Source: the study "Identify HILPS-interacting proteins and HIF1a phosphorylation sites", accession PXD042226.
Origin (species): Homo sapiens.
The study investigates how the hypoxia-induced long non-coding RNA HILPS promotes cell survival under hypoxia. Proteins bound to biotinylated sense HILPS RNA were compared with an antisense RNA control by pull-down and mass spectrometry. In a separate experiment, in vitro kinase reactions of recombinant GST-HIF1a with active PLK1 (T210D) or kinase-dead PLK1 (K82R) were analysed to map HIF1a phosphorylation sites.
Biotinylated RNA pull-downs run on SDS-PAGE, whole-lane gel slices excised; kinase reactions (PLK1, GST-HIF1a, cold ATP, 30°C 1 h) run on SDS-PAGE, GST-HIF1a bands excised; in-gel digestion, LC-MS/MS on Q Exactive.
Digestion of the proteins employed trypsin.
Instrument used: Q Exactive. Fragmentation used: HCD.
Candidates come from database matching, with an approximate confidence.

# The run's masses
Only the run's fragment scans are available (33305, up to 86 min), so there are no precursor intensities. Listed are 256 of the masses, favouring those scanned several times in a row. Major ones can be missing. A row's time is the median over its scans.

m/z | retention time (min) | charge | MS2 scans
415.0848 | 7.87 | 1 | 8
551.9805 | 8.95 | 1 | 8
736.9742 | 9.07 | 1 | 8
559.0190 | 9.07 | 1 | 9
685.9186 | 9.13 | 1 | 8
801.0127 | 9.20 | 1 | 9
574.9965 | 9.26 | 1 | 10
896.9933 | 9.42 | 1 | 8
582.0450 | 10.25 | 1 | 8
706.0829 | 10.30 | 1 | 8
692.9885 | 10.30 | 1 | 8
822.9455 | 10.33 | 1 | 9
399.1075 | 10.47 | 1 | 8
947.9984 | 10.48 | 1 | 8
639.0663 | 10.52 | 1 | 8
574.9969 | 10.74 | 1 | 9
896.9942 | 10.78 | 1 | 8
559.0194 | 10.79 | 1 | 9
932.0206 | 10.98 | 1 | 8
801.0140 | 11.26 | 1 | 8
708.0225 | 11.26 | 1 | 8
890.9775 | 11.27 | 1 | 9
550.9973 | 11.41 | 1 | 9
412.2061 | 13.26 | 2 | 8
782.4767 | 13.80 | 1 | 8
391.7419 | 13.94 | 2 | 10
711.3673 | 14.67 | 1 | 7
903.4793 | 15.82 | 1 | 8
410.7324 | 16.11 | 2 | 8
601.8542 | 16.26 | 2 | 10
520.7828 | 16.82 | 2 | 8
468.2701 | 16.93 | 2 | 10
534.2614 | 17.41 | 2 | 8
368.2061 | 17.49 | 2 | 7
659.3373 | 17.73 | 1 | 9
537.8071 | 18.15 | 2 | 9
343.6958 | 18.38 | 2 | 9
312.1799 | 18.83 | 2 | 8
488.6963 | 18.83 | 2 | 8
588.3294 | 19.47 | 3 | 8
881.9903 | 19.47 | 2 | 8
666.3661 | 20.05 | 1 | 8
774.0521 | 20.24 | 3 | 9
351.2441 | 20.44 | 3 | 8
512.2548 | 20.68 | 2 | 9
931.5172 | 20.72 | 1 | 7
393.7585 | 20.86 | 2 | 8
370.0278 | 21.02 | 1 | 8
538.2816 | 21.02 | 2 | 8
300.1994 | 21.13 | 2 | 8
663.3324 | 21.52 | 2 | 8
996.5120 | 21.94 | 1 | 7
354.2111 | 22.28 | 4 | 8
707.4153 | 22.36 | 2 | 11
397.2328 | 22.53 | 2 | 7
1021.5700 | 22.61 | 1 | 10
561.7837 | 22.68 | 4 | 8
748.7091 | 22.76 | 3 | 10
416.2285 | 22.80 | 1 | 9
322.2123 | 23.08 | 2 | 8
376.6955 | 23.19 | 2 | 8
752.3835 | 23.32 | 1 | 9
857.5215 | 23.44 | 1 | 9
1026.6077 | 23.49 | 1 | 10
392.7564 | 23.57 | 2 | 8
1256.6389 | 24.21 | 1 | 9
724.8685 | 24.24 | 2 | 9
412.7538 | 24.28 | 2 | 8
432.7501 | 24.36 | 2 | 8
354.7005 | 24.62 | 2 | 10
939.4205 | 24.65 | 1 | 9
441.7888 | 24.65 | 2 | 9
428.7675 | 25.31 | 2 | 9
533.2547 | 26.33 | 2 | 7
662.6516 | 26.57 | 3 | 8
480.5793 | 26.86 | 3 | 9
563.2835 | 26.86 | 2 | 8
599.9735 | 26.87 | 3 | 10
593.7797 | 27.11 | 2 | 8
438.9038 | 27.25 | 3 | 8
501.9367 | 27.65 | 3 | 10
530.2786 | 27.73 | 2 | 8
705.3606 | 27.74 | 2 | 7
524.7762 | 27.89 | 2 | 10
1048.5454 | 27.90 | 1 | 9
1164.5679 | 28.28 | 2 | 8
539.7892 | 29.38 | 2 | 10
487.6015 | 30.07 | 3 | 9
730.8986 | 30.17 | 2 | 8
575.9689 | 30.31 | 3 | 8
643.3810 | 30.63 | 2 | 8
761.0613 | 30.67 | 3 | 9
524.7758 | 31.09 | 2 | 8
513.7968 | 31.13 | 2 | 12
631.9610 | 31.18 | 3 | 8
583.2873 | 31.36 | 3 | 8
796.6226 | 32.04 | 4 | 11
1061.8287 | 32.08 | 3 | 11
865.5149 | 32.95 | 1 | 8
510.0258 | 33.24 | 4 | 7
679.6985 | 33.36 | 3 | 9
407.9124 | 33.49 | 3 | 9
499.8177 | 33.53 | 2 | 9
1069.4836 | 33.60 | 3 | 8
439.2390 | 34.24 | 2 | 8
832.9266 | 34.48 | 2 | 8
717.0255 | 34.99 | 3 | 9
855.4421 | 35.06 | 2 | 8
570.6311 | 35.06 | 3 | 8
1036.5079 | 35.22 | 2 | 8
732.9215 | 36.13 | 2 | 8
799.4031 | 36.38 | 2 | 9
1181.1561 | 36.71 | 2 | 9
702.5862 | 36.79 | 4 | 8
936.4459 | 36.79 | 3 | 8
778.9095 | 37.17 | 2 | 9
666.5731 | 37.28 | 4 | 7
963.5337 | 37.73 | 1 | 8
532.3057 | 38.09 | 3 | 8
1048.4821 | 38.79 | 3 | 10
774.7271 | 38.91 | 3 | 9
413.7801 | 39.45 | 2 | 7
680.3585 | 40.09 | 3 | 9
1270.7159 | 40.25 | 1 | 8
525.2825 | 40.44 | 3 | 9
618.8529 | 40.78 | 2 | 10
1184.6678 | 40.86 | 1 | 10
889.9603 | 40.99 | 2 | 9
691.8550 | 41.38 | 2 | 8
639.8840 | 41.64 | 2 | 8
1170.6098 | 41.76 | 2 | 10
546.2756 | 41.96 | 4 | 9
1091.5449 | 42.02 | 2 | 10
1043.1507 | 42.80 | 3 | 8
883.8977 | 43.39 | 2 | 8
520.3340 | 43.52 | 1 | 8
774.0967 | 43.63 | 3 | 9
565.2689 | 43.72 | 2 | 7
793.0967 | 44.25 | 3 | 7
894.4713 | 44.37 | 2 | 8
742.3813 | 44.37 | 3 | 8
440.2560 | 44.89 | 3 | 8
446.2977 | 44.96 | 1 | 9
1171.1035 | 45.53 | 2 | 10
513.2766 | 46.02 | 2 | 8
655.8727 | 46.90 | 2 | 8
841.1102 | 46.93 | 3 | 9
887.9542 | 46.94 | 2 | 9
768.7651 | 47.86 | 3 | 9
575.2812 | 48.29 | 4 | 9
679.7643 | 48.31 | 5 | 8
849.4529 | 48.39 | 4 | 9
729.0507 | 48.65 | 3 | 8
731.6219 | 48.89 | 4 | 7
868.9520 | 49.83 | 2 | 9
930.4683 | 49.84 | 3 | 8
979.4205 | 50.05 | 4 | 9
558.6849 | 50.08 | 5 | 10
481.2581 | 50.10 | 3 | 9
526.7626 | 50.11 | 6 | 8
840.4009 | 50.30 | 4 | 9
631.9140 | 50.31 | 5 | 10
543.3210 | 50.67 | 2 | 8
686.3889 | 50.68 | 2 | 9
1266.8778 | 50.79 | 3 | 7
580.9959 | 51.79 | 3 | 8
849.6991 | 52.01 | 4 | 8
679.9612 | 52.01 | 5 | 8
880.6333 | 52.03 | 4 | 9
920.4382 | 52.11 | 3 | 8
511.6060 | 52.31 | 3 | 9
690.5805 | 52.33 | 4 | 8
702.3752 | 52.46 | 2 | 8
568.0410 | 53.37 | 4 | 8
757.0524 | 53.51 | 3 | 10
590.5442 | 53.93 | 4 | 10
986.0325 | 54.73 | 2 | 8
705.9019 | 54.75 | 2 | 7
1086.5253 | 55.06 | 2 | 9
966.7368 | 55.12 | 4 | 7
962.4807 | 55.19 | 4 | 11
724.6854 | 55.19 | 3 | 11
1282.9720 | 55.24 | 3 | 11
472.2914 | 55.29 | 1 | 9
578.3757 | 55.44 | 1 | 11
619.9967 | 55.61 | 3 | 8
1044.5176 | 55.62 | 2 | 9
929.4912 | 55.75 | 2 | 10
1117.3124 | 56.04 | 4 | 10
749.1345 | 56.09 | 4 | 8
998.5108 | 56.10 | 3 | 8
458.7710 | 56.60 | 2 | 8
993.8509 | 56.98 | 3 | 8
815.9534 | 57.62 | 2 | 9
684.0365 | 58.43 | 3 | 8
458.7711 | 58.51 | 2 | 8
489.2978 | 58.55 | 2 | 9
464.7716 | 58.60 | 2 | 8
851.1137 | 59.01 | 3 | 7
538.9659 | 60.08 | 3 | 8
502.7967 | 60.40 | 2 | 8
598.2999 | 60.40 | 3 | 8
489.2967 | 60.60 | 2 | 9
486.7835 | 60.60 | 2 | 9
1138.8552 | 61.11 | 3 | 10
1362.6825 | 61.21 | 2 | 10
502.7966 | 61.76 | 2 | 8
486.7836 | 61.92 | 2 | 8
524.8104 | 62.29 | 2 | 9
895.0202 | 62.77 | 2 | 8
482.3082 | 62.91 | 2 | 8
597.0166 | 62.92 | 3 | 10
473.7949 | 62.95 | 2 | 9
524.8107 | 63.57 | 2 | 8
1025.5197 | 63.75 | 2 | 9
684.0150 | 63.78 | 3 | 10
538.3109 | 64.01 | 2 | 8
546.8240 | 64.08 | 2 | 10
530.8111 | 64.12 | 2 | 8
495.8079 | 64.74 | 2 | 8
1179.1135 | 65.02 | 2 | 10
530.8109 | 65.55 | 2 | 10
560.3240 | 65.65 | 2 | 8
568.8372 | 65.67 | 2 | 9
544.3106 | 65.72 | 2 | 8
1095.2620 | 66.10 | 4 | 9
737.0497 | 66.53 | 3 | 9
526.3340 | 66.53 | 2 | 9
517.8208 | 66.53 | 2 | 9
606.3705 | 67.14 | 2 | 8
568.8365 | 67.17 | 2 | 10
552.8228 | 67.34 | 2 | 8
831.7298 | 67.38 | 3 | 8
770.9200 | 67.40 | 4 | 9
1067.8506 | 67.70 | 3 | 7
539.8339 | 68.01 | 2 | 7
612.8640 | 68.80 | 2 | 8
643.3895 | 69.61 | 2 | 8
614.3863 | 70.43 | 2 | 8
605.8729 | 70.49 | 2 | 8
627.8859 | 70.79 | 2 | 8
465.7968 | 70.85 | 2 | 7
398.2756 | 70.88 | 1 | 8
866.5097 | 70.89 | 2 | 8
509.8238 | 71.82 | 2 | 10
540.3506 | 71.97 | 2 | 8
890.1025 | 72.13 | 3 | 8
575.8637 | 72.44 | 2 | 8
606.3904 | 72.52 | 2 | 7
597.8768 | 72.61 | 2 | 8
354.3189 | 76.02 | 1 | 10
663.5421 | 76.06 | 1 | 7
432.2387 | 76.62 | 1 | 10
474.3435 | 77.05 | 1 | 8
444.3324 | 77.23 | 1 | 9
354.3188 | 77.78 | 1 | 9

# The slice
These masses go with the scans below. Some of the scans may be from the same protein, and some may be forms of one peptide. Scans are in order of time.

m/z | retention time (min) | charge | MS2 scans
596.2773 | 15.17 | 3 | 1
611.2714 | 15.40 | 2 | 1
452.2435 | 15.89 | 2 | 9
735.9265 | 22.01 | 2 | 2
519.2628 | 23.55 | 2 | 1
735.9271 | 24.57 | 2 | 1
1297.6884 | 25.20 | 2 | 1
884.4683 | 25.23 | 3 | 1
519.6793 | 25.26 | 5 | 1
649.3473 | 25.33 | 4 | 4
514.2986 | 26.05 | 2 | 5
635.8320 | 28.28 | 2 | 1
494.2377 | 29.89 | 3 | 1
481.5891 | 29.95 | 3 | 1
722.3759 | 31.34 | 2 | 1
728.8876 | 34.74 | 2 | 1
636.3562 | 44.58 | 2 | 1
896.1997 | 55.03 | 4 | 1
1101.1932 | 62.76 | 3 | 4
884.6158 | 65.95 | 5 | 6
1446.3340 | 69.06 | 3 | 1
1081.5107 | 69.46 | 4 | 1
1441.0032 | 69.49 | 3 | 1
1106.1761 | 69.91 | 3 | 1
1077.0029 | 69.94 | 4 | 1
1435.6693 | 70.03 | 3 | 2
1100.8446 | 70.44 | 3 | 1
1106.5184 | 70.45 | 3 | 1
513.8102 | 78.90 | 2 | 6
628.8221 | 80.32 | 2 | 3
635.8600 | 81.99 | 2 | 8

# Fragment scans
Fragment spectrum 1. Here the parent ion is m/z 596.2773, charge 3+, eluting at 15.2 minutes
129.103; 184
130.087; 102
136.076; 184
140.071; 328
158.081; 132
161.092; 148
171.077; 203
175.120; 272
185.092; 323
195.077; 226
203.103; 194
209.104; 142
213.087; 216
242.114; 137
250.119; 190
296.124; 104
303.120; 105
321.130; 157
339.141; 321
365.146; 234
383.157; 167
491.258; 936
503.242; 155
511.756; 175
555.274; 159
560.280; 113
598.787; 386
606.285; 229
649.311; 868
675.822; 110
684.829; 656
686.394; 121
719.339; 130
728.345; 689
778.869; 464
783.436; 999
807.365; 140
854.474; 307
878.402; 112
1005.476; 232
Peak assignments: 491.258 = y4; 649.311 = y11++; 728.345 = y13++; 684.829 = y12++; 778.869 = y14++; 598.787 = y10++; 185.092 = internal-SP; 175.120 = y1; 1005.476 = y8-NH3; 606.285 = y5; 213.087 = b2-H2O; 203.103 = a2; 136.076 = imm. Y; 511.756 = y8++; 555.274 = y9++; 503.242 = y8-NH3++; 719.339 = y13-H2O++; 675.822 = y12-H2O++
Top hit: ETTSATSSPYRDTQSR (confidence 0.99)
Source protein: Hypoxia-inducible factor 1-alpha (HIF1A, Q16665)

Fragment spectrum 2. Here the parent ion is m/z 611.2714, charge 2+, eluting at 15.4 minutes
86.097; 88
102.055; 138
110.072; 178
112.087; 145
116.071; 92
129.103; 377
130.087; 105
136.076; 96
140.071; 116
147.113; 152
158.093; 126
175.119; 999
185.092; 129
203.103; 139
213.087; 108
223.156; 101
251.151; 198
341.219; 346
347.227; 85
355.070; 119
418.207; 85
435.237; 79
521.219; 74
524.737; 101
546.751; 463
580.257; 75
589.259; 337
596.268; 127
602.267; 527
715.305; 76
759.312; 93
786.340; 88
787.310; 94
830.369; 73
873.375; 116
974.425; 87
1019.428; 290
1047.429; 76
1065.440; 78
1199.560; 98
Peak assignments: -
Top hit: unassigned

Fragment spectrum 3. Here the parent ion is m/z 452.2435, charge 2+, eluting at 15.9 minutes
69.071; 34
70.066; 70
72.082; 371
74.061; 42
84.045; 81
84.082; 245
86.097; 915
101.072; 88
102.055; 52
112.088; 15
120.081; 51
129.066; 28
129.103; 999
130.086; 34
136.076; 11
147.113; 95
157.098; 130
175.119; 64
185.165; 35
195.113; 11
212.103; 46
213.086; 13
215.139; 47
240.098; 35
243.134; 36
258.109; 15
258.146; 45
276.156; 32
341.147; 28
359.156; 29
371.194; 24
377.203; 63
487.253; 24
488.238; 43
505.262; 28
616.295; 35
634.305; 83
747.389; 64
Peak assignments: 129.103 = a2; 86.097 = imm. L/I; 72.082 = imm. V; 84.082 = imm. K-NH3; 157.098 = b2; 147.113 = y1; 101.072 = imm. Q; 634.305 = y5; 84.045 = imm. E-H2O; 747.389 = y6; 377.203 = y3; 102.055 = imm. E; 215.139 = internal-IE-CO; 258.146 = y2-H2O; 488.238 = y4-NH3; 74.061 = imm. T; 243.134 = internal-IE; 240.098 = internal-EQ-H2O; 616.295 = y5-H2O; 130.086 = y1-NH3; 276.156 = y2; 359.156 = internal-EQT; 341.147 = internal-EQT-H2O; 505.262 = y4; 487.253 = y4-H2O; 371.194 = internal-IEQ; 258.109 = internal-EQ
Top hit: GVIEQTEK (confidence 0.99)
Source protein: Hypoxia-inducible factor 1-alpha (HIF1A, Q16665)

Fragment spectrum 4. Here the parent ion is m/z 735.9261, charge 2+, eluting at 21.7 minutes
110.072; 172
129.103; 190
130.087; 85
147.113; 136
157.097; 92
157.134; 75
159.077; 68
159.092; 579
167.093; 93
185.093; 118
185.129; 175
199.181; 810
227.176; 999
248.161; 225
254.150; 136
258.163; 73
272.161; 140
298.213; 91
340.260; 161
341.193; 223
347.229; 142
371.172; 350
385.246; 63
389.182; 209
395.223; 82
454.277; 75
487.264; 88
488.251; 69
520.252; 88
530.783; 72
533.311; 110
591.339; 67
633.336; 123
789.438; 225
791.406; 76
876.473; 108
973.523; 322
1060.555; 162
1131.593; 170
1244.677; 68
Peak assignments: 227.176 = b2; 199.181 = a2; 973.523 = y8; 789.438 = y6; 341.193 = y2; 129.103 = y1-H2O; 185.129 = internal-IA; 110.072 = imm. H; 1131.593 = y10; 1060.555 = y9; 340.260 = b3; 272.161 = internal-IAS; 147.113 = y1; 254.150 = internal-IAS-H2O; 633.336 = internal-PSPTHI; 185.093 = internal-SP; 876.473 = y7; 157.097 = internal-SP-CO; 298.213 = internal-LIA; 487.264 = y8++; 520.252 = internal-PSPTH; 130.087 = y1-NH3; 395.223 = y6++; 454.277 = y3; 157.134 = internal-IA-CO; 530.783 = y9++; 159.077 = internal-AS; 1244.677 = y11; 591.339 = y4; 385.246 = internal-LIAS
Top hit: ILIASPSPTHIH[Carbamidomethyl]K (confidence 0.90)
Source protein: Hypoxia-inducible factor 1-alpha (HIF1A, Q16665)

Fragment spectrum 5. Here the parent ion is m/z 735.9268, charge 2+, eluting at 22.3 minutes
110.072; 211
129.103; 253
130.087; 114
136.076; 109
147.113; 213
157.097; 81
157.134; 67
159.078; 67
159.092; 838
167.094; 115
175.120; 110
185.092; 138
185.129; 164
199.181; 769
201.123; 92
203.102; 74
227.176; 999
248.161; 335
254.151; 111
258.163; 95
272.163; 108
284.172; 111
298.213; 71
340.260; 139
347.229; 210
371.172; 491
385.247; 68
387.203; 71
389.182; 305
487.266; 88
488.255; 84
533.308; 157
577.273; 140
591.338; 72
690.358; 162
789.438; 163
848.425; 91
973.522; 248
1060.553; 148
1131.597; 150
The same precursor as scan 4. A modification may sit on another residue here, which would move the fragments between the two sites. Shared peaks include that scan's b3, y1, y4, y6, y8, y8++, y9 and y10.
Peak assignments: 227.176 = b2; 199.181 = a2; 129.103 = y1-H2O; 973.522 = y8; 147.113 = y1; 110.072 = imm. H; 185.129 = internal-IA; 789.438 = y6; 690.358 = internal-PSPTH[Carbamidomethyl]I; 1131.597 = y10; 1060.553 = y9; 577.273 = internal-PSPTH[Carbamidomethyl]; 340.260 = b3; 185.092 = internal-SP; 130.087 = y1-NH3; 284.172 = y2; 254.151 = internal-IAS-H2O; 272.163 = internal-IAS; 487.266 = y8++; 157.097 = internal-SP-CO; 591.338 = y4; 298.213 = internal-LIA; 385.247 = internal-LIAS; 157.134 = internal-IA-CO; 159.078 = internal-AS
Top hit: ILIASPSPTH[Carbamidomethyl]IHK (confidence 0.70); alternatively something else (confidence 0.30)
Source protein: Hypoxia-inducible factor 1-alpha (HIF1A, Q16665), if the peptide is right

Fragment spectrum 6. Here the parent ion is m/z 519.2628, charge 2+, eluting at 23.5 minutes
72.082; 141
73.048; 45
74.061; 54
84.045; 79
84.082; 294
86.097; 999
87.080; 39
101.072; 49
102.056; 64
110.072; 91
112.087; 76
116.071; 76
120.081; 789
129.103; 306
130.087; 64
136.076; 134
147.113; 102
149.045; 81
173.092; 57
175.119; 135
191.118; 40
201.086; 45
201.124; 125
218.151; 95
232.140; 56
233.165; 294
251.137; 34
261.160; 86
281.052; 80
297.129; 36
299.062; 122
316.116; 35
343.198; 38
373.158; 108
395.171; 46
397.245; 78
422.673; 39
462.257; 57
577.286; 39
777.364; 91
Peak assignments: 86.097 = imm. L/I; 120.081 = imm. F; 129.103 = y1-H2O; 84.082 = imm. K-NH3; 233.165 = a2; 201.124 = y2-NH3; 147.113 = y1; 218.151 = y2; 777.364 = y7; 261.160 = b2; 84.045 = imm. E-H2O; 130.087 = y1-NH3; 102.056 = imm. E; 462.257 = y4; 173.092 = internal-AE-CO; 74.061 = imm. T; 201.086 = internal-AE; 577.286 = y5; 343.198 = y3-H2O; 316.116 = internal-AED
Top hit: LFAEDTE[Methyl]AK (confidence 0.90)
Source protein: Hypoxia-inducible factor 1-alpha (HIF1A, Q16665)

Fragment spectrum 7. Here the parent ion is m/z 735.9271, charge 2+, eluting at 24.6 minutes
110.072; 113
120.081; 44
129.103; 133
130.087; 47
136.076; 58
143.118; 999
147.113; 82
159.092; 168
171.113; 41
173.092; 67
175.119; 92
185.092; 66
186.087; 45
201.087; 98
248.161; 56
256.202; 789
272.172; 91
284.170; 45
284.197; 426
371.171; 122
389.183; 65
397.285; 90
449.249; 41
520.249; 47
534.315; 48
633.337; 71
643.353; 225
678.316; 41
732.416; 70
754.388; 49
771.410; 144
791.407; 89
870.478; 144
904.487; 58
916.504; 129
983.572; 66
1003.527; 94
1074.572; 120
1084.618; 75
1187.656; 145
Peak assignments: 143.118 = a1; 256.202 = a2; 284.197 = b2; 129.103 = y1-H2O; 916.504 = y8; 1074.572 = y10; 110.072 = imm. H; 1003.527 = y9; 397.285 = b3; 147.113 = y1; 633.337 = internal-PSPTHI; 732.416 = y6; 185.092 = internal-SP; 534.315 = y4; 520.249 = internal-PSPTH; 130.087 = y1-NH3; 284.170 = y2; 449.249 = internal-PTHI; 171.113 = b1
Top hit: [Carbamidomethyl]-ILIASPSPTHIHK (confidence 0.80); alternatively something else (confidence 0.20)
Source protein: Hypoxia-inducible factor 1-alpha (HIF1A, Q16665), if the peptide is right

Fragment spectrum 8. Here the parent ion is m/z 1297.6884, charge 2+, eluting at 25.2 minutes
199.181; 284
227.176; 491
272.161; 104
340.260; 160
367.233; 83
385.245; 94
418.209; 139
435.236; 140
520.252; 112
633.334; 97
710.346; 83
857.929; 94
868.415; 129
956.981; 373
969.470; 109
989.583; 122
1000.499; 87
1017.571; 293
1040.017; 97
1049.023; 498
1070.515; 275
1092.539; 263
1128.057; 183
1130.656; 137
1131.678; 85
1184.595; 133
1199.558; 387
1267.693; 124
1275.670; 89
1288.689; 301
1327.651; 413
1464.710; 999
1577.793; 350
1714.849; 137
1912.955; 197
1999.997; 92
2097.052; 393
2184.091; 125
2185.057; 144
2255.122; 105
Against scan 4, the neutral mass is about 1123.52 Da heavier. Recurring here: that scan's b2 and b3. Shifted by that mass, divided by the ion's charge: scan 4's y2 to 1464.710 (y13 here), y3 to 1577.793 (y14 here), y4 to 1714.849 (y15 here), y6 to 1912.955 (y17 here), y6++ to 956.981 (y17++ here).
Peak assignments: 1464.710 = y13; 1049.023 = y19++; 227.176 = b2; 1327.651 = y12; 2097.052 = y19; 1199.558 = y11; 956.981 = y17++; 1577.793 = y14; 1288.689 = p-H2O++; 1017.571 = b10; 199.181 = a2; 1070.515 = y10; 1092.539 = y20++; 1912.955 = y17; 1128.057 = y21++; 340.260 = b3; 435.236 = y3; 418.209 = y3-NH3; 1714.849 = y15; 1130.656 = b11; 1184.595 = y22++; 868.415 = y8; 2184.091 = y20; 989.583 = a10; 520.252 = internal-PSPTH; 969.470 = y9; 2255.122 = y21; 272.161 = internal-IAS; 1040.017 = y19-H2O++; 633.334 = internal-PSPTHI; 385.245 = internal-LIAS; 857.929 = y15++; 1999.997 = y18; 1000.499 = y18++; 710.346 = y6
Top hit: ILIASPSPTHIHKETTSATSSPYR (confidence 0.99)
Source protein: Hypoxia-inducible factor 1-alpha (HIF1A, Q16665)

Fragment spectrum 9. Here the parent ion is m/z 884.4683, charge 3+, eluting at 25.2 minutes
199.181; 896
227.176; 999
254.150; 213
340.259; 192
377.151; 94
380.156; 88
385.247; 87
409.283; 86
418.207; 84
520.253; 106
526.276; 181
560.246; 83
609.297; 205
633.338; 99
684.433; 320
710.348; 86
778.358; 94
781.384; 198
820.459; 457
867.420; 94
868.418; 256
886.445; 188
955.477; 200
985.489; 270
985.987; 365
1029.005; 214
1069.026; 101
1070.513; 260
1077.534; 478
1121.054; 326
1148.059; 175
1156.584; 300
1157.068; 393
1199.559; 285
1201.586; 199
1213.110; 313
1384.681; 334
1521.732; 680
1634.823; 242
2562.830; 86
Relative to scan 8, this peptide measures about 57.02 Da heavier. Recurring here: that scan's b2, b3, y6, y8, y10 and y11. Shifted by that mass, divided by the ion's charge: scan 8's y12 to 1384.681, y13 to 1521.732, y14 to 1634.823, y15++ to 886.445, y17++ to 985.489.
Peak assignments: 227.176 = b2; 199.181 = a2; 1521.732 = y13; 1077.534 = y19++; 985.987 = y17++ isotope; 1384.681 = y12; 1121.054 = y20++; 1213.110 = y22++; 1156.584 = y21++; 1199.559 = y11; 985.489 = y17++; 1070.513 = y10; 868.418 = y8; 1634.823 = y14; 1029.005 = y18++; 609.297 = y5; 781.384 = y7; 340.259 = b3; 886.445 = y15++; 1148.059 = y21-NH3++; 520.253 = internal-PSPTH; 1069.026 = y19-NH3++; 633.338 = internal-PSPTHI; 385.247 = internal-LIAS; 710.348 = y6; 418.207 = y3-NH3
Top hit: ILIASPSPTHIHK[Carbamidomethyl]ETTSATSSPYR (confidence 0.75); alternatively ILIASPSPTHIH[Carbamidomethyl]KETTSATSSPYR (confidence 0.10); alternatively something else (confidence 0.15)
Localization is not certain.
Source protein: Hypoxia-inducible factor 1-alpha (HIF1A, Q16665)

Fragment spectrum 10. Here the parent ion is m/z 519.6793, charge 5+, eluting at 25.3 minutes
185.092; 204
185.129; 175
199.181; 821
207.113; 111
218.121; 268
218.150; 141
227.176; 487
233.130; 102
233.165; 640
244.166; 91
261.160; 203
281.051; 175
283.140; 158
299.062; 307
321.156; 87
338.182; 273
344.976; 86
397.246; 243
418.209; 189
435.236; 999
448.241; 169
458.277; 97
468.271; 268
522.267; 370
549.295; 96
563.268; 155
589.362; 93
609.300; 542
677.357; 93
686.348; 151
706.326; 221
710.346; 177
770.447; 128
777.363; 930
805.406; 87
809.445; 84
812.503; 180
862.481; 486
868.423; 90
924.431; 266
The same neutral mass as scan 8, at another charge and at about the same time. Shared peaks include scan 8's b2, y3, y6 and y8.
Peak assignments: 435.236 = y3; 199.181 = a2; 609.300 = y5; 227.176 = b2; 522.267 = y4; 338.182 = y2; 218.121 = y3++; 185.092 = internal-SP; 418.209 = y3-NH3; 710.346 = y6; 185.129 = internal-IA; 868.423 = y8; 321.156 = y2-NH3
Top hit: ILIASPSPTHIHKETTSATSSPYR (confidence 0.90)
Source protein: Hypoxia-inducible factor 1-alpha (HIF1A, Q16665)

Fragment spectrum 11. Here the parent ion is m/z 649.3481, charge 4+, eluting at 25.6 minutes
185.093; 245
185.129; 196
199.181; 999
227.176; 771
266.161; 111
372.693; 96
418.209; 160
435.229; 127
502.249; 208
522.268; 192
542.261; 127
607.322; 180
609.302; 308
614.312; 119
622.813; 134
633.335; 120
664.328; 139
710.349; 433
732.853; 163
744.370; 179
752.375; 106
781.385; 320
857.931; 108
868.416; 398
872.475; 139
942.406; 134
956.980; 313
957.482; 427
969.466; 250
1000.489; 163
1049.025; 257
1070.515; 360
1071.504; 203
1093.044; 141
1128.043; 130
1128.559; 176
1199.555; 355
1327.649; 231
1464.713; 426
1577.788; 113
Same neutral mass as scan 8, in a different charge state and at about the same time. Shared peaks include that scan's y11, y12, y13, y14, y15++, y17++, y18++ and y19++.
Peak assignments: 199.181 = a2; 227.176 = b2; 710.349 = y6; 957.482 = y17++ isotope; 1464.713 = y13; 868.416 = y8; 1070.515 = y10; 1199.555 = y11; 781.385 = y7; 956.980 = y17++; 609.302 = y5; 1049.025 = y19++; 969.466 = y9; 185.093 = internal-SP; 1327.649 = y12; 185.129 = internal-IA; 522.268 = y4; 1000.489 = y18++; 732.853 = y13++; 418.209 = y3-NH3; 664.328 = y12++; 633.335 = internal-PSPTHI; 1577.788 = y14; 266.161 = internal-HK; 857.931 = y15++; 752.375 = y21+++
Top hit: ILIASPSPTHIHKETTSATSSPYR (confidence 0.99)
Source protein: Hypoxia-inducible factor 1-alpha (HIF1A, Q16665)

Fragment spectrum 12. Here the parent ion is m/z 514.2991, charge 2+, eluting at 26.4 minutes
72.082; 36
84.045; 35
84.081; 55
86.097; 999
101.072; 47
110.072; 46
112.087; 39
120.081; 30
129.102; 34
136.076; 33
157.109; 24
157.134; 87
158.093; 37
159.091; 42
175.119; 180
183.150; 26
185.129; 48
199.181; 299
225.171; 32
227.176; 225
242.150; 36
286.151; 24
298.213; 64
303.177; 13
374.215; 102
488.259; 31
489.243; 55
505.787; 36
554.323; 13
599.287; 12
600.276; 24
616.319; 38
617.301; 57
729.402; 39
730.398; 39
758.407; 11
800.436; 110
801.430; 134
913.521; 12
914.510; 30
Peak assignments: 86.097 = imm. L/I; 199.181 = a2; 227.176 = b2; 175.119 = y1; 801.430 = y7; 374.215 = y3; 157.134 = internal-LA-CO; 298.213 = b3; 617.301 = y5; 489.243 = y4; 185.129 = internal-LA; 101.072 = imm. Q; 112.087 = imm. R-NH3; 158.093 = y1-NH3; 505.787 = p-NH3++; 242.150 = internal-LQ; 84.045 = imm. Q-NH3; 914.510 = y8; 157.109 = y1-H2O; 600.276 = y5-NH3; 286.151 = y2-NH3; 303.177 = y2
Top hit: ILALQN[Deamidated]AQR (confidence 0.85); alternatively ILALQ[Deamidated]NAQR (confidence 0.15)
Localization is not certain.
Source protein: Hypoxia-inducible factor 1-alpha (HIF1A, Q16665)

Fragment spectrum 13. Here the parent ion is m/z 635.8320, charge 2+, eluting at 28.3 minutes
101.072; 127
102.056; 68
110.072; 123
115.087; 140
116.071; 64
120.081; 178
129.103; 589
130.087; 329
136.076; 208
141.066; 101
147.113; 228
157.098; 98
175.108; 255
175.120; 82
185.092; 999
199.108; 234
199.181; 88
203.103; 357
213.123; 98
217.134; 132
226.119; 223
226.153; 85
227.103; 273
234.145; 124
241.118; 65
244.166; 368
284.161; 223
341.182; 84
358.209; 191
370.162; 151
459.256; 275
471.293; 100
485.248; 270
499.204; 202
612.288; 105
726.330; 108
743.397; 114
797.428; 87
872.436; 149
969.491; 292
Peak assignments: 185.092 = b2-H2O; 129.103 = y1-H2O; 244.166 = y2; 203.103 = b2; 130.087 = y1-NH3; 969.491 = y8; 227.103 = internal-PE; 485.248 = y8++; 175.108 = a2; 199.108 = internal-PE-CO; 147.113 = y1; 284.161 = b3-H2O; 499.204 = internal-PEE[Methyl]E; 358.209 = y3; 370.162 = internal-PEE[Methyl]; 872.436 = y7; 743.397 = y6; 726.330 = internal-PEE[Methyl]ELN; 612.288 = internal-PEE[Methyl]EL; 471.293 = y4; 226.153 = y2-H2O; 341.182 = y3-NH3; 102.056 = imm. E
Top hit: TTVPEE[Methyl]ELNPK (confidence 0.45); alternatively TTVPEEE[Methyl]LNPK (confidence 0.45)
Localization is not certain.
Source protein: Hypoxia-inducible factor 1-alpha (HIF1A, Q16665)

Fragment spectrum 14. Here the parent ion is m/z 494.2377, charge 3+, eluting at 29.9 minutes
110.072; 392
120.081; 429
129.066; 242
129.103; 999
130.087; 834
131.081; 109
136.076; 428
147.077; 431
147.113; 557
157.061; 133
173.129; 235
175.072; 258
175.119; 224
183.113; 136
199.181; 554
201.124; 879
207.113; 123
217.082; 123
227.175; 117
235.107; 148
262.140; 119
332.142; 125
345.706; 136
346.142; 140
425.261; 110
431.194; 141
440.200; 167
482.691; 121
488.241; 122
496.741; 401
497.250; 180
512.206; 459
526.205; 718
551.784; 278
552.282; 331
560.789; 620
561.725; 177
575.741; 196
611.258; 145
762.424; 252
Peak assignments: 129.103 = y1-H2O; 130.087 = y1-NH3; 560.789 = y10++; 147.113 = y1; 147.077 = a2; 552.282 = y10-NH3++; 551.784 = y10-H2O++; 175.072 = b2; 157.061 = b2-H2O; 488.241 = p-H2O+++
Top hit: SSADPALNQEVALK with a calcium ion in place of two protons (+37.947 Da); the site is not settled (confidence 0.40); alternatively something else (confidence 0.60)
Source protein: Hypoxia-inducible factor 1-alpha (HIF1A, Q16665), if the peptide is right

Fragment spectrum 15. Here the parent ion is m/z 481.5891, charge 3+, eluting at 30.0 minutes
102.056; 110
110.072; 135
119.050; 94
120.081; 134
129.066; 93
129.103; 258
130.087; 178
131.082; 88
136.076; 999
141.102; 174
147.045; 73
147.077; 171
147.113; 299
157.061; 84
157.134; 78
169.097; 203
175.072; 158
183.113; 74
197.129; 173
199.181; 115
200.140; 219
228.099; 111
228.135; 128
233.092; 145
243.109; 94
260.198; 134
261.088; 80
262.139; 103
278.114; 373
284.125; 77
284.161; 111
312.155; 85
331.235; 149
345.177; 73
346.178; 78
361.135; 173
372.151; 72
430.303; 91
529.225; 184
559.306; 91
Peak assignments: 147.113 = y1; 129.103 = y1-H2O; 529.225 = b6; 130.087 = y1-NH3; 361.135 = b4; 147.077 = a2; 175.072 = b2; 331.235 = y3; 260.198 = y2; 228.099 = b3-H2O; 102.056 = imm. E; 430.303 = y4; 157.061 = b2-H2O; 284.125 = internal-ADP; 372.151 = internal-NQE
Top hit: SSADPALNQEVALK (confidence 0.99)
Source protein: Hypoxia-inducible factor 1-alpha (HIF1A, Q16665)

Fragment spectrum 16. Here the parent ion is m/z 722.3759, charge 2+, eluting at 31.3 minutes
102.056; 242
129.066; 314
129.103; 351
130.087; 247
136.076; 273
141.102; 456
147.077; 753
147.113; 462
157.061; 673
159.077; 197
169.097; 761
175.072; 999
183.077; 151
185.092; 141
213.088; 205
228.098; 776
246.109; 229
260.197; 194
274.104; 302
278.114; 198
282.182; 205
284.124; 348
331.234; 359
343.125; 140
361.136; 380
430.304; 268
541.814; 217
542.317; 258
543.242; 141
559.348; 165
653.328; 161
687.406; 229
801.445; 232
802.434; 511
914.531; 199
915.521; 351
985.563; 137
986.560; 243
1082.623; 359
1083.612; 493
Against scan 15, the neutral mass is about 0.99 Da heavier. The peaks in common include that scan's b2, b4, y1, y2, y3 and y4.
Peak assignments: 175.072 = b2; 228.098 = b3-H2O; 169.097 = internal-PA; 147.077 = a2; 157.061 = b2-H2O; 802.434 = y7; 1083.612 = y10; 147.113 = y1; 141.102 = internal-PA-CO; 361.136 = b4; 331.234 = y3; 129.103 = y1-H2O; 915.521 = y8; 284.124 = internal-ADP; 274.104 = internal-SAD; 430.304 = y4; 542.317 = y5-NH3; 130.087 = y1-NH3; 986.560 = y9; 102.056 = imm. E; 687.406 = y6; 246.109 = b3; 213.088 = internal-DP; 282.182 = internal-PAL; 159.077 = internal-SA; 260.197 = y2; 559.348 = y5; 185.092 = internal-DP-CO; 343.125 = b4-H2O
Top hit: SSADPALN[Deamidated]QEVALK (confidence 0.60); alternatively SSADPALNQEVALK isolated at M+1 (confidence 0.40)
Either deamidation, or the instrument picked a heavier isotope.
Source protein: Hypoxia-inducible factor 1-alpha (HIF1A, Q16665)

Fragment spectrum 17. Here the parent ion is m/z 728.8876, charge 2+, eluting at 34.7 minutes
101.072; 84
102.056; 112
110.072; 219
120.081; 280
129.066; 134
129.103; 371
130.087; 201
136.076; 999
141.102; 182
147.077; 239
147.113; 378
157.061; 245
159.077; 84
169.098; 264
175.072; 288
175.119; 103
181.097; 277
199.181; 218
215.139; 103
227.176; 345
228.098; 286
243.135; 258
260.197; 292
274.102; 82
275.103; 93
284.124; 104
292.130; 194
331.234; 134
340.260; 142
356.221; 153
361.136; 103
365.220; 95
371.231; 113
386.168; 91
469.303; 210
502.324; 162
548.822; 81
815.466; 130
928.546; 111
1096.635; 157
Compared with scan 15, this peptide measures about 14.02 Da heavier. Recurring here: scan 15's b2, b4, y1, y2 and y3.
Peak assignments: 147.113 = y1; 129.103 = y1-H2O; 260.197 = y2; 175.072 = b2; 228.098 = b3-H2O; 157.061 = b2-H2O; 147.077 = a2; 130.087 = y1-NH3; 1096.635 = y10; 331.234 = y3; 815.466 = y7; 928.546 = y8; 284.124 = internal-ADP; 361.136 = b4; 386.168 = internal-NQE[Methyl]; 101.072 = imm. Q; 274.102 = internal-SAD; 548.822 = y10++
Top hit: SSADPALNQE[Methyl]VALK (confidence 0.85); alternatively something else (confidence 0.15)
Source protein: Hypoxia-inducible factor 1-alpha (HIF1A, Q16665)

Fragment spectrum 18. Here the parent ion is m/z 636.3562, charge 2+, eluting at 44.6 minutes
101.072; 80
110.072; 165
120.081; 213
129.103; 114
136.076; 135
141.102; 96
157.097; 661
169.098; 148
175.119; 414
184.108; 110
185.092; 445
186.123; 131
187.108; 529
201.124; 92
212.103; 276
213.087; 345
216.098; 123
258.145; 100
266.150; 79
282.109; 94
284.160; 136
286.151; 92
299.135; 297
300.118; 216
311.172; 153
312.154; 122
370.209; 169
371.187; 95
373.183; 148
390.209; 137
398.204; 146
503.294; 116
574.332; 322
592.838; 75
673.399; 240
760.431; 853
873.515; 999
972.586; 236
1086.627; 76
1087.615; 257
Peak assignments: 873.515 = y8; 760.431 = y7; 157.097 = a2; 187.108 = internal-SV; 185.092 = b2; 175.119 = y1; 574.332 = y5; 299.135 = b3; 212.103 = internal-PN; 673.399 = y6; 972.586 = y9; 370.209 = a4; 311.172 = internal-PNV; 373.183 = y3-NH3; 169.098 = internal-SV-H2O; 398.204 = b4; 390.209 = y3; 216.098 = internal-SQ; 503.294 = y4; 184.108 = internal-PN-CO; 258.145 = internal-SVA; 282.109 = b3-NH3; 201.124 = internal-LS; 286.151 = y2-NH3; 101.072 = imm. Q; 1086.627 = y10
Top hit: SPNVLSVALSQR isolated at M+1 (confidence 0.60); alternatively SPN[Deamidated]VLSVALSQR (confidence 0.30)
Either deamidation, or the instrument picked a heavier isotope.
Source protein: Hypoxia-inducible factor 1-alpha (HIF1A, Q16665)

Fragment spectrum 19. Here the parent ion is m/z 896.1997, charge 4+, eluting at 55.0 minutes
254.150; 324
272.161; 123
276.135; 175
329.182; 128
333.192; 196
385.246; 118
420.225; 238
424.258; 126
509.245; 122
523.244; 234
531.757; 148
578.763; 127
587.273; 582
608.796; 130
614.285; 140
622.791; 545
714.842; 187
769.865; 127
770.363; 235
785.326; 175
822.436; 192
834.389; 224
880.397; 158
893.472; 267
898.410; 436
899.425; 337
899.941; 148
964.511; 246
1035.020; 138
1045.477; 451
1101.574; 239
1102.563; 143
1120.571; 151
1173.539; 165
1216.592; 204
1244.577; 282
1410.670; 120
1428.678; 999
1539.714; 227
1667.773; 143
Peak assignments: 1428.678 = y13; 587.273 = b10++; 622.791 = b11++; 1045.477 = b9; 898.410 = b8; 254.150 = internal-IGT-H2O; 1244.577 = b11; 893.472 = y8; 964.511 = y9; 1101.574 = y10; 420.225 = y3; 770.363 = y14-NH3++; 523.244 = b9++; 1539.714 = y14-NH3; 834.389 = y15-NH3++; 1216.592 = y11; 333.192 = y2; 822.436 = y7; 714.842 = y13++; 785.326 = b7; 276.135 = internal-FQ; 1173.539 = b10; 880.397 = b8-H2O; 1667.773 = y15-NH3; 1035.020 = y19++; 608.796 = y11++; 329.182 = internal-GIGT; 769.865 = y14-H2O++; 578.763 = b10-NH3++; 272.161 = internal-IGT; 1410.670 = y13-H2O; 385.246 = internal-IGTL
Top hit: KMEHDGSLFQAVGIGTLLQQPDDHAATTSLSWK (confidence 0.90)
Source protein: Hypoxia-inducible factor 1-alpha (HIF1A, Q16665)

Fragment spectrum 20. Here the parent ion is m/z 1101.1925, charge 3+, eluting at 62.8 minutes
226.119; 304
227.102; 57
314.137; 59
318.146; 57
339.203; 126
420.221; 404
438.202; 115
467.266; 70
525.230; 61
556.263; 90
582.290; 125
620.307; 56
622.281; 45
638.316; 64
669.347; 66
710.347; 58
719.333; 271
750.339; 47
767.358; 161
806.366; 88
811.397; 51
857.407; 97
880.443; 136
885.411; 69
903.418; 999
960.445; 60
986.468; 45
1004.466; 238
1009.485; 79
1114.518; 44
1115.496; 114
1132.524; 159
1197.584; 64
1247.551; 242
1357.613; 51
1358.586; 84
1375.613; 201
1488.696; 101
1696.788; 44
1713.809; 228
Peak assignments: 903.418 = y9; 420.221 = y4; 226.119 = internal-PQ; 719.333 = y7; 1247.551 = y12; 1004.466 = y10; 1713.809 = y16; 1375.613 = y13; 767.358 = b7; 1132.524 = y11; 880.443 = b8; 339.203 = internal-PQI; 582.290 = internal-PQIQD; 438.202 = internal-EPNP; 1115.496 = y11-NH3; 1488.696 = y14; 857.407 = y16++; 556.263 = internal-PESLE; 806.366 = y8; 1358.586 = y13-NH3; 1009.485 = b9; 885.411 = y9-H2O; 669.347 = internal-PESLEL; 638.316 = internal-PNPESL; 525.230 = internal-PNPES; 314.137 = internal-PES; 710.347 = internal-PQIQDQ; 227.102 = internal-EP; 1357.613 = y13-H2O; 750.339 = b7-NH3; 622.281 = y6; 1114.518 = y11-H2O; 1696.788 = y16-NH3
Top hit: LEPNPESLELSFTMPQIQDQTPSPSDGSTR (confidence 0.90)
Source protein: Hypoxia-inducible factor 1-alpha (HIF1A, Q16665)

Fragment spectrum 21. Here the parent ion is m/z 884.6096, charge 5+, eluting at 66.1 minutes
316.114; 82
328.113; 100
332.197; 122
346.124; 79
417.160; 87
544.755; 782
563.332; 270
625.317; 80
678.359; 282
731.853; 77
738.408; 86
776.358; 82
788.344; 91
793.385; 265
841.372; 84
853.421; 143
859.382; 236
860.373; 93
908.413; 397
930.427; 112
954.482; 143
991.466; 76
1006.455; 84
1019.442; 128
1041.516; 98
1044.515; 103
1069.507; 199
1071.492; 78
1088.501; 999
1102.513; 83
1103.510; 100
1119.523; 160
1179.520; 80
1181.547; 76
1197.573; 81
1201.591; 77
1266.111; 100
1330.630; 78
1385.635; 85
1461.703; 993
Peak assignments: 908.413 = y7; 678.359 = y5; 563.332 = y4; 793.385 = y6; 859.382 = b8-H2O; 1119.523 = b9; 332.197 = b3; 328.113 = internal-EDT-H2O; 788.344 = b7-H2O; 417.160 = internal-AEDT; 776.358 = y6-NH3; 316.114 = internal-AED; 346.124 = internal-EDT; 1330.630 = b11; 1181.547 = y29+++
Top hit: LFAEDTEAK[Glutaryl]NPFSTQDTDLDLEMLAPYIPMDDDFQLR (confidence 0.35); alternatively something else (confidence 0.65)
Source protein: Hypoxia-inducible factor 1-alpha (HIF1A, Q16665), if the peptide is right

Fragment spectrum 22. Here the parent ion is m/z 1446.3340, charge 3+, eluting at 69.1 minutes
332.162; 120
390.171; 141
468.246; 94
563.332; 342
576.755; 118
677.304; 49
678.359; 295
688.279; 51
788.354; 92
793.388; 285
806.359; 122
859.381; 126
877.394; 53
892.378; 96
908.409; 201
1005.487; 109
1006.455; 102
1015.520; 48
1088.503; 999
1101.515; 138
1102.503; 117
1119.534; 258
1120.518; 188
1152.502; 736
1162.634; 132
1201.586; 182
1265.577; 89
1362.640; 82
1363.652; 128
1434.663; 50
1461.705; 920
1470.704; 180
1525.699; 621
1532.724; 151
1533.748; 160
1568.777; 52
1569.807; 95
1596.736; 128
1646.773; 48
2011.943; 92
Peak assignments: 1088.503 = y9-CH4SO; 1461.705 = y12-CH4SO; 1152.502 = y9; 1525.699 = y12; 563.332 = y4; 678.359 = y5; 793.388 = y6; 1119.534 = b10; 908.409 = y7; 1201.586 = y10-CH4SO; 390.171 = internal-LEM[Oxidation]; 1101.515 = b10-H2O; 1596.736 = y13; 1363.652 = b12; 859.381 = b8-H2O; 806.359 = b7; 332.162 = internal-PFS; 576.755 = y9++; 1102.503 = b10-NH3; 1005.487 = b9; 788.354 = b7-H2O; 1265.577 = y10; 877.394 = b8
Top hit: LFAEDTEAKNPFSTQDTDLDLEM[Oxidation]LAPYIPM[Oxidation]DDDFQLR (confidence 0.90)
Source protein: Hypoxia-inducible factor 1-alpha (HIF1A, Q16665)

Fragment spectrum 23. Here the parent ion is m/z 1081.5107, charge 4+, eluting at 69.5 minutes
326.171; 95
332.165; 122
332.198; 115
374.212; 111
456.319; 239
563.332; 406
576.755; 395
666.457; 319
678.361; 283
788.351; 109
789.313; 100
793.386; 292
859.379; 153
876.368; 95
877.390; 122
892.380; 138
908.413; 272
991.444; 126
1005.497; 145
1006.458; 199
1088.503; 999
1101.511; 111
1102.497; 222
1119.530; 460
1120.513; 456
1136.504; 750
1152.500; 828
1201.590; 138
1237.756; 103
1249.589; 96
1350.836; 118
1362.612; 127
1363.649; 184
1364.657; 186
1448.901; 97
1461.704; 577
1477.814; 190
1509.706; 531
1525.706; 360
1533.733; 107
Peak assignments: 1088.503 = y9-CH4SO; 1152.500 = y9; 1461.704 = y12-CH4SO; 1119.530 = b10; 563.332 = y4; 576.755 = y9++; 1525.706 = y12; 793.386 = y6; 678.361 = y5; 908.413 = y7; 1364.657 = y11-CH4SO; 1363.649 = b12; 859.379 = b8-H2O; 1005.497 = b9; 1201.590 = y10-CH4SO; 991.444 = y8-CH4SO; 877.390 = b8; 332.198 = b3; 788.351 = b7-H2O; 1533.733 = b14-H2O
Top hit: LFAEDTEAKNPFSTQDTDLDLEMLAPYIPM[Oxidation]DDDFQLR isolated at M+2 (confidence 0.60); alternatively LFAEDTEAKNPFSTQDTDLDLEM[Oxidation]LAPYIPMDDDFQLR isolated at M+2 (confidence 0.20); alternatively something else (confidence 0.20)
Localization is not certain.
Source protein: Hypoxia-inducible factor 1-alpha (HIF1A, Q16665), if the peptide is right

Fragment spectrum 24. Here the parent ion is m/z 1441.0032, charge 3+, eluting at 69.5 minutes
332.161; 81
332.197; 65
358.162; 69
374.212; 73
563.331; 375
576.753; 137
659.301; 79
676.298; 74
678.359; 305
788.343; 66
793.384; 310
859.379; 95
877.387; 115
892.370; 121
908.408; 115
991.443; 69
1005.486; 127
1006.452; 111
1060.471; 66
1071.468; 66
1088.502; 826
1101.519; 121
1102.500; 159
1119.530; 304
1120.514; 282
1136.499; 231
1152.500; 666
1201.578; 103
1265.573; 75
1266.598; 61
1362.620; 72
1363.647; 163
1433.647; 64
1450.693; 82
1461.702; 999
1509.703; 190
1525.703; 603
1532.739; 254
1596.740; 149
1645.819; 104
Against scan 22, the neutral mass is about 15.99 Da lighter. Shared peaks include that scan's y5, y6, y7, y9, y9++, y10, y12 and y13.
Peak assignments: 1461.702 = y12-CH4SO; 1088.502 = y9-CH4SO; 1152.500 = y9; 1525.703 = y12; 563.331 = y4; 793.384 = y6; 678.359 = y5; 1119.530 = b10; 1532.739 = y13-CH4SO; 1363.647 = b12; 1102.500 = b10-NH3; 1596.740 = y13; 576.753 = y9++; 1005.486 = b9; 1101.519 = b10-H2O; 908.408 = y7; 877.387 = b8; 1645.819 = y14-CH4SO; 1201.578 = y10-CH4SO; 859.379 = b8-H2O; 1450.693 = b13; 332.161 = internal-PFS; 659.301 = b6-H2O; 1265.573 = y10; 676.298 = internal-PFSTQD; 991.443 = y8-CH4SO; 358.162 = internal-DLE; 788.343 = b7-H2O; 332.197 = b3; 1433.647 = b13-NH3
Top hit: LFAEDTEAKNPFSTQDTDLDLEMLAPYIPM[Oxidation]DDDFQLR (confidence 0.90)
Source protein: Hypoxia-inducible factor 1-alpha (HIF1A, Q16665)

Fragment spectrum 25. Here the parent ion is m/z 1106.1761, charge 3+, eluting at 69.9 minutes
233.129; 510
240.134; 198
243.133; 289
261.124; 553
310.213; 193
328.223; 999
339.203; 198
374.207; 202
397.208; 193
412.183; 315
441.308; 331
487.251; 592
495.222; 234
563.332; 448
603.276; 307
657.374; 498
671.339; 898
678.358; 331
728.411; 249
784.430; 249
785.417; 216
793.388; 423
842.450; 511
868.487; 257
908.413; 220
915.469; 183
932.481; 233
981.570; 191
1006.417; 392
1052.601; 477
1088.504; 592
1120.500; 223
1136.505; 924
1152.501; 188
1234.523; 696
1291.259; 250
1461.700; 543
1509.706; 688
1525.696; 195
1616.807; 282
Against scan 24, this peptide measures about 1004.48 Da lighter. Recurring here: that scan's y4, y5, y6 and y7.
Peak assignments: 1136.505 = y9; 1234.523 = b11; 1509.706 = y12; 563.332 = y4; 793.388 = y6; 1006.417 = b9; 678.358 = y5; 908.413 = y7; 374.207 = internal-PYI
Top hit: NPFSTQDTDLDLEM[Oxidation]LAPYIPMDDDFQLR (confidence 0.90)
Source protein: Hypoxia-inducible factor 1-alpha (HIF1A, Q16665)

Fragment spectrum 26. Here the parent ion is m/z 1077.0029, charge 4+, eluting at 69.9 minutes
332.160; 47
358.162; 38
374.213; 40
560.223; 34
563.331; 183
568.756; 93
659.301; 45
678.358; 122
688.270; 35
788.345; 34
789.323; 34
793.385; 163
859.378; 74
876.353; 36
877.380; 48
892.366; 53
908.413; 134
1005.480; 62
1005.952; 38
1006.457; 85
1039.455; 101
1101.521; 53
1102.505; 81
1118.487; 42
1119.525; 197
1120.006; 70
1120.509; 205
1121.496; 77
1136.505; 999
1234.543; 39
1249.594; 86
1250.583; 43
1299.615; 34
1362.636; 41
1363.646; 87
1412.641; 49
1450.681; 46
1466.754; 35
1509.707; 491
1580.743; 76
Relative to scan 24, this peptide measures about 16.01 Da lighter. Recurring here: that scan's b9, b10, b12, b13, y4, y5, y6 and y7. Shifted by that mass, divided by the ion's charge: that scan's y9 to 1136.505, y9++ to 568.756, y10 to 1249.594, y12 to 1509.707, y13 to 1580.743.
Peak assignments: 1136.505 = y9; 1509.707 = y12; 1119.525 = b10; 563.331 = y4; 793.385 = y6; 908.413 = y7; 678.358 = y5; 1039.455 = y8; 568.756 = y9++; 1363.646 = b12; 1249.594 = y10; 1006.457 = b18++ isotope; 1102.505 = b10-NH3; 1580.743 = y13; 859.378 = b8-H2O; 1120.006 = b20++; 1005.480 = b9; 1101.521 = b10-H2O; 1412.641 = y11; 332.160 = internal-PFS; 1450.681 = b13; 659.301 = b6-H2O; 1118.487 = y9-H2O; 358.162 = internal-DLE; 1005.952 = b18++; 788.345 = b7-H2O
Top hit: LFAEDTEAKNPFSTQDTDLDLEMLAPYIPMDDDFQLR (confidence 0.90)
Source protein: Hypoxia-inducible factor 1-alpha (HIF1A, Q16665)

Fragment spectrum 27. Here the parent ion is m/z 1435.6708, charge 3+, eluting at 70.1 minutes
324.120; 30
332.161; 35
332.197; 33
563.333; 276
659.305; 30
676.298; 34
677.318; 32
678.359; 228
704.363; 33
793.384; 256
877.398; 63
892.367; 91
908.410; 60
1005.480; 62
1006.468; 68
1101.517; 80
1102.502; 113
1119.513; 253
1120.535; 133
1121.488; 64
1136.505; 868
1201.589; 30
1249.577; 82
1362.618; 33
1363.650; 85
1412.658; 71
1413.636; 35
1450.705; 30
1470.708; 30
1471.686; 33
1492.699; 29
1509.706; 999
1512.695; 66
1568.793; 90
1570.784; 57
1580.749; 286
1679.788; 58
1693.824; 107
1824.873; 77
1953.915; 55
The same neutral mass as scan 26, in a different charge state and at about the same time. Recurring here: that scan's y5, y6, y7, y9, y10, y11, y12 and y13.
Peak assignments: 1509.706 = y12; 1136.505 = y9; 1580.749 = y13; 563.333 = y4; 793.384 = y6; 1119.513 = b10; 678.359 = y5; 1102.502 = b10-NH3; 1693.824 = y14; 1363.650 = b12; 1249.577 = y10; 1101.517 = b10-H2O; 1824.873 = y15; 1412.658 = y11; 877.398 = b8; 1005.480 = b9; 908.410 = y7; 1679.788 = b15; 1953.915 = y16; 332.161 = internal-PFS; 676.298 = internal-PFSTQD; 1471.686 = y25++; 332.197 = b3; 677.318 = b6; 1450.705 = b13; 659.305 = b6-H2O; 1492.699 = y12-NH3
Top hit: LFAEDTEAKNPFSTQDTDLDLEMLAPYIPMDDDFQLR (confidence 0.99)
Source protein: Hypoxia-inducible factor 1-alpha (HIF1A, Q16665)

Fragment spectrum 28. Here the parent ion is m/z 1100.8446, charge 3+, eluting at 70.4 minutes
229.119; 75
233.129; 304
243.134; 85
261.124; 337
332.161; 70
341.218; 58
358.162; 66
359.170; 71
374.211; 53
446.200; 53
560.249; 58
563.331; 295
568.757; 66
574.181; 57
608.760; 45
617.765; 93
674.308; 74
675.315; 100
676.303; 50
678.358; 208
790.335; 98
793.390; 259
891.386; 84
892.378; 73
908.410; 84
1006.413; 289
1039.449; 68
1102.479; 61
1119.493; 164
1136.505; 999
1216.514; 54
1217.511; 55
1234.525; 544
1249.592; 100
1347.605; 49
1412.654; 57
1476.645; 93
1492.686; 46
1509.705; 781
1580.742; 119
Relative to scan 25, the neutral mass is about 15.99 Da lighter. Shared peaks include scan 25's b9, b11, y4, y5, y6, y7, y9 and y12.
Peak assignments: 1136.505 = y9; 1509.705 = y12; 1234.525 = b11; 261.124 = internal-PY; 233.129 = internal-PY-CO; 563.331 = y4; 1006.413 = b9; 793.390 = y6; 678.358 = y5; 1119.493 = b10; 1580.742 = y13; 1249.592 = y10; 675.315 = b6; 790.335 = b7; 1476.645 = b13; 243.134 = internal-LE; 908.410 = y7; 891.386 = b8; 229.119 = internal-DL; 359.170 = b3; 332.161 = internal-PFS; 1039.449 = y8; 568.757 = y9++; 358.162 = internal-DLE; 1102.479 = b10-NH3; 560.249 = y9-NH3++; 574.181 = internal-PMDDD; 1412.654 = y11; 1217.511 = b11-H2O isotope; 1216.514 = b11-H2O; 374.211 = internal-PYI; 446.200 = b4; 1347.605 = b12; 1492.686 = y12-NH3
Top hit: NPFSTQDTDLDLEMLAPYIPMDDDFQLR (confidence 0.95)
Source protein: Hypoxia-inducible factor 1-alpha (HIF1A, Q16665)

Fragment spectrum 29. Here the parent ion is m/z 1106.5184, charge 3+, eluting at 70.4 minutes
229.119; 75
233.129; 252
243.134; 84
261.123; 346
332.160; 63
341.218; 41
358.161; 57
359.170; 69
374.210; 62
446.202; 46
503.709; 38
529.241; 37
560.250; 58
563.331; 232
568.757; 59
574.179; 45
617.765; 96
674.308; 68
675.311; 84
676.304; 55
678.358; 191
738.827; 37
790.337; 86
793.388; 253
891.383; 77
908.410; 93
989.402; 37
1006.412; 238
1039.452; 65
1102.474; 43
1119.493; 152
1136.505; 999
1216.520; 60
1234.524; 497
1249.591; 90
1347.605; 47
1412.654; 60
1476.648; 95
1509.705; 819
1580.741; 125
Peak assignments: 1136.505 = y9; 1509.705 = y12; 1234.524 = b11; 261.123 = internal-PY; 793.388 = y6; 233.129 = internal-PY-CO; 1006.412 = b9; 563.331 = y4; 678.358 = y5; 1119.493 = b10; 1580.741 = y13; 1476.648 = b13; 908.410 = y7; 1249.591 = y10; 790.337 = b7; 675.311 = b6; 243.134 = internal-LE; 891.383 = b8; 229.119 = internal-DL; 359.170 = b3; 1039.452 = y8; 332.160 = internal-PFS; 374.210 = internal-PYI; 1412.654 = y11; 1216.520 = b11-H2O; 568.757 = y9++; 358.161 = internal-DLE; 1347.605 = b12; 446.202 = b4; 574.179 = internal-PMDDD; 1102.474 = b10-NH3; 529.241 = b5-H2O
Top hit: NPFSTQDTDLDLEM[Oxidation]LAPYIPMDDDFQLR isolated at M+1 (confidence 0.85); alternatively something else (confidence 0.15)
Source protein: Hypoxia-inducible factor 1-alpha (HIF1A, Q16665)

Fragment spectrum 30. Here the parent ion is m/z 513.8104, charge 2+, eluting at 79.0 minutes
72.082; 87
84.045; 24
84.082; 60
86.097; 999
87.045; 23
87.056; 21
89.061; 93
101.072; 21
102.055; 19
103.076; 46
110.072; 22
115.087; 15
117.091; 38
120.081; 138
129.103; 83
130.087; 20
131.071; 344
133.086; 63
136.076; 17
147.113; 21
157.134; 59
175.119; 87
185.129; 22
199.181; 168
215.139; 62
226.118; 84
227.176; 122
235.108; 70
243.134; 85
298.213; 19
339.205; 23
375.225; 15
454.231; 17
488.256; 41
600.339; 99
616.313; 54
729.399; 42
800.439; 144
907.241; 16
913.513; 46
Against scan 12, the neutral mass is about 0.98 Da lighter. Recurring here: that scan's b2, b3 and y1. Shifted by that mass: scan 12's y4 to 488.256, y5 to 616.313, y7 to 800.439, y8 to 913.513.
Peak assignments: 86.097 = imm. L/I; 199.181 = a2; 800.439 = y7; 227.176 = b2; 175.119 = y1; 157.134 = internal-LA-CO; 616.313 = y5; 913.513 = y8; 729.399 = y6; 488.256 = y4; 84.045 = imm. Q-NH3; 185.129 = internal-LA; 101.072 = imm. Q; 87.056 = imm. N; 298.213 = b3
Top hit: ILALQNAQR (confidence 0.99)
Source protein: Hypoxia-inducible factor 1-alpha (HIF1A, Q16665)

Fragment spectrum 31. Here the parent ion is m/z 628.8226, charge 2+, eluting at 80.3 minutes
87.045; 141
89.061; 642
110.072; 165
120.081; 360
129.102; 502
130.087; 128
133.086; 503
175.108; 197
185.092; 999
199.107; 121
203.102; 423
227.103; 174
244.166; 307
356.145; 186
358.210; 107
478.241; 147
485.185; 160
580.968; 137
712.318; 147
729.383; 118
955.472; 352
Peak assignments: 185.092 = b2-H2O; 129.102 = y1-H2O; 203.102 = b2; 955.472 = y8; 244.166 = y2; 175.108 = a2; 356.145 = internal-PEE; 227.103 = internal-PE; 485.185 = internal-PEEE; 478.241 = y8++; 712.318 = internal-PEEELN; 130.087 = y1-NH3; 199.107 = internal-PE-CO; 729.383 = y6; 358.210 = y3
Top hit: TTVPEEELNPK (confidence 0.99)
Source protein: Hypoxia-inducible factor 1-alpha (HIF1A, Q16665)

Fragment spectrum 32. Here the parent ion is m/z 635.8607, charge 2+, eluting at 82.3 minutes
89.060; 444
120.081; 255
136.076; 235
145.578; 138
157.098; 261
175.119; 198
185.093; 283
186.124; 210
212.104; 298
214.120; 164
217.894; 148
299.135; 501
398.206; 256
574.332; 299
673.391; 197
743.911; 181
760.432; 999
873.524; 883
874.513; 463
Peak assignments: 760.432 = y7; 873.524 = y8; 299.135 = b3; 574.332 = y5; 212.104 = internal-PN; 185.093 = b2; 157.098 = a2; 398.206 = b4; 186.124 = internal-NV-CO; 175.119 = y1; 673.391 = y6; 214.120 = internal-NV
Top hit: SPNVLSVALSQR (confidence 0.99)
Source protein: Hypoxia-inducible factor 1-alpha (HIF1A, Q16665)

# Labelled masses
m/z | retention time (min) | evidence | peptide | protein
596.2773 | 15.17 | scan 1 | ETTSATSSPYRDTQSR | HIF1A
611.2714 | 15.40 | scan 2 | unknown | -
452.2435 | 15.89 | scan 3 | GVIEQTEK | HIF1A
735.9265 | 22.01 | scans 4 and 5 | ILIASPSPTHIH[Carbamidomethyl]K | HIF1A
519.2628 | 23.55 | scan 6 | LFAEDTE[Methyl]AK | HIF1A
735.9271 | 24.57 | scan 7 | [Carbamidomethyl]-ILIASPSPTHIHK (uncertain) | HIF1A, if the peptide is right
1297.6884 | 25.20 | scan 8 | ILIASPSPTHIHKETTSATSSPYR | HIF1A
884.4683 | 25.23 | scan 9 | ILIASPSPTHIHK[Carbamidomethyl]ETTSATSSPYR (site uncertain) | HIF1A
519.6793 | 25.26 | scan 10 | ILIASPSPTHIHKETTSATSSPYR | HIF1A
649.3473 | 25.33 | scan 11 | ILIASPSPTHIHKETTSATSSPYR | HIF1A
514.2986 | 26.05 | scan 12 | ILALQN[Deamidated]AQR (site uncertain) | HIF1A
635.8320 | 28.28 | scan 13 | TTVPEE[Methyl]ELNPK (site uncertain) | HIF1A
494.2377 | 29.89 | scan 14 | SSADPALNQEVALK plus a calcium ion in place of two protons (+37.947 Da), site not determined (only a guess) | HIF1A, if the peptide is right
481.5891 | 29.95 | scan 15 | SSADPALNQEVALK | HIF1A
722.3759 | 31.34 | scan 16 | SSADPALN[Deamidated]QEVALK (uncertain) | HIF1A
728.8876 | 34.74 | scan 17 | SSADPALNQE[Methyl]VALK | HIF1A
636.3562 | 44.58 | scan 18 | SPNVLSVALSQR isolated at M+1 (uncertain) | HIF1A
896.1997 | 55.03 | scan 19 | KMEHDGSLFQAVGIGTLLQQPDDHAATTSLSWK | HIF1A
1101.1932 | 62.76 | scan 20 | LEPNPESLELSFTMPQIQDQTPSPSDGSTR | HIF1A
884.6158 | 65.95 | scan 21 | LFAEDTEAK[Glutaryl]NPFSTQDTDLDLEMLAPYIPMDDDFQLR (only a guess) | HIF1A, if the peptide is right
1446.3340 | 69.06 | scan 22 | LFAEDTEAKNPFSTQDTDLDLEM[Oxidation]LAPYIPM[Oxidation]DDDFQLR | HIF1A
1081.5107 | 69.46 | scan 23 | LFAEDTEAKNPFSTQDTDLDLEMLAPYIPM[Oxidation]DDDFQLR isolated at M+2 (uncertain) | HIF1A, if the peptide is right
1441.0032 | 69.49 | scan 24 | LFAEDTEAKNPFSTQDTDLDLEMLAPYIPM[Oxidation]DDDFQLR | HIF1A
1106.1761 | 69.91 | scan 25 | NPFSTQDTDLDLEM[Oxidation]LAPYIPMDDDFQLR | HIF1A
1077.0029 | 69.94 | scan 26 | LFAEDTEAKNPFSTQDTDLDLEMLAPYIPMDDDFQLR | HIF1A
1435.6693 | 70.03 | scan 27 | LFAEDTEAKNPFSTQDTDLDLEMLAPYIPMDDDFQLR | HIF1A
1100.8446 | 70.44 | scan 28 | NPFSTQDTDLDLEMLAPYIPMDDDFQLR | HIF1A
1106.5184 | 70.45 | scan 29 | NPFSTQDTDLDLEM[Oxidation]LAPYIPMDDDFQLR isolated at M+1 | HIF1A
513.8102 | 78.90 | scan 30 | ILALQNAQR | HIF1A
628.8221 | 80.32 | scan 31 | TTVPEEELNPK | HIF1A
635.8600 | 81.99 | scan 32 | SPNVLSVALSQR | HIF1A

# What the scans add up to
- Scans 1, 3, 4, 6, 8, 9, 10, 11, 12, 13, 15, 16, 17, 18, 19, 20, 22, 24, 25, 26, 27, 28, 29, 30, 31 and 32: 13 peptides of Hypoxia-inducible factor 1-alpha (HIF1A, Q16665). These scans cover residues 464-507, 539-575, 637-665, 675-682, 687-718 and 721-753 of its 826 residues. Scans 5, 7, 14, 21 and 23 may belong here too.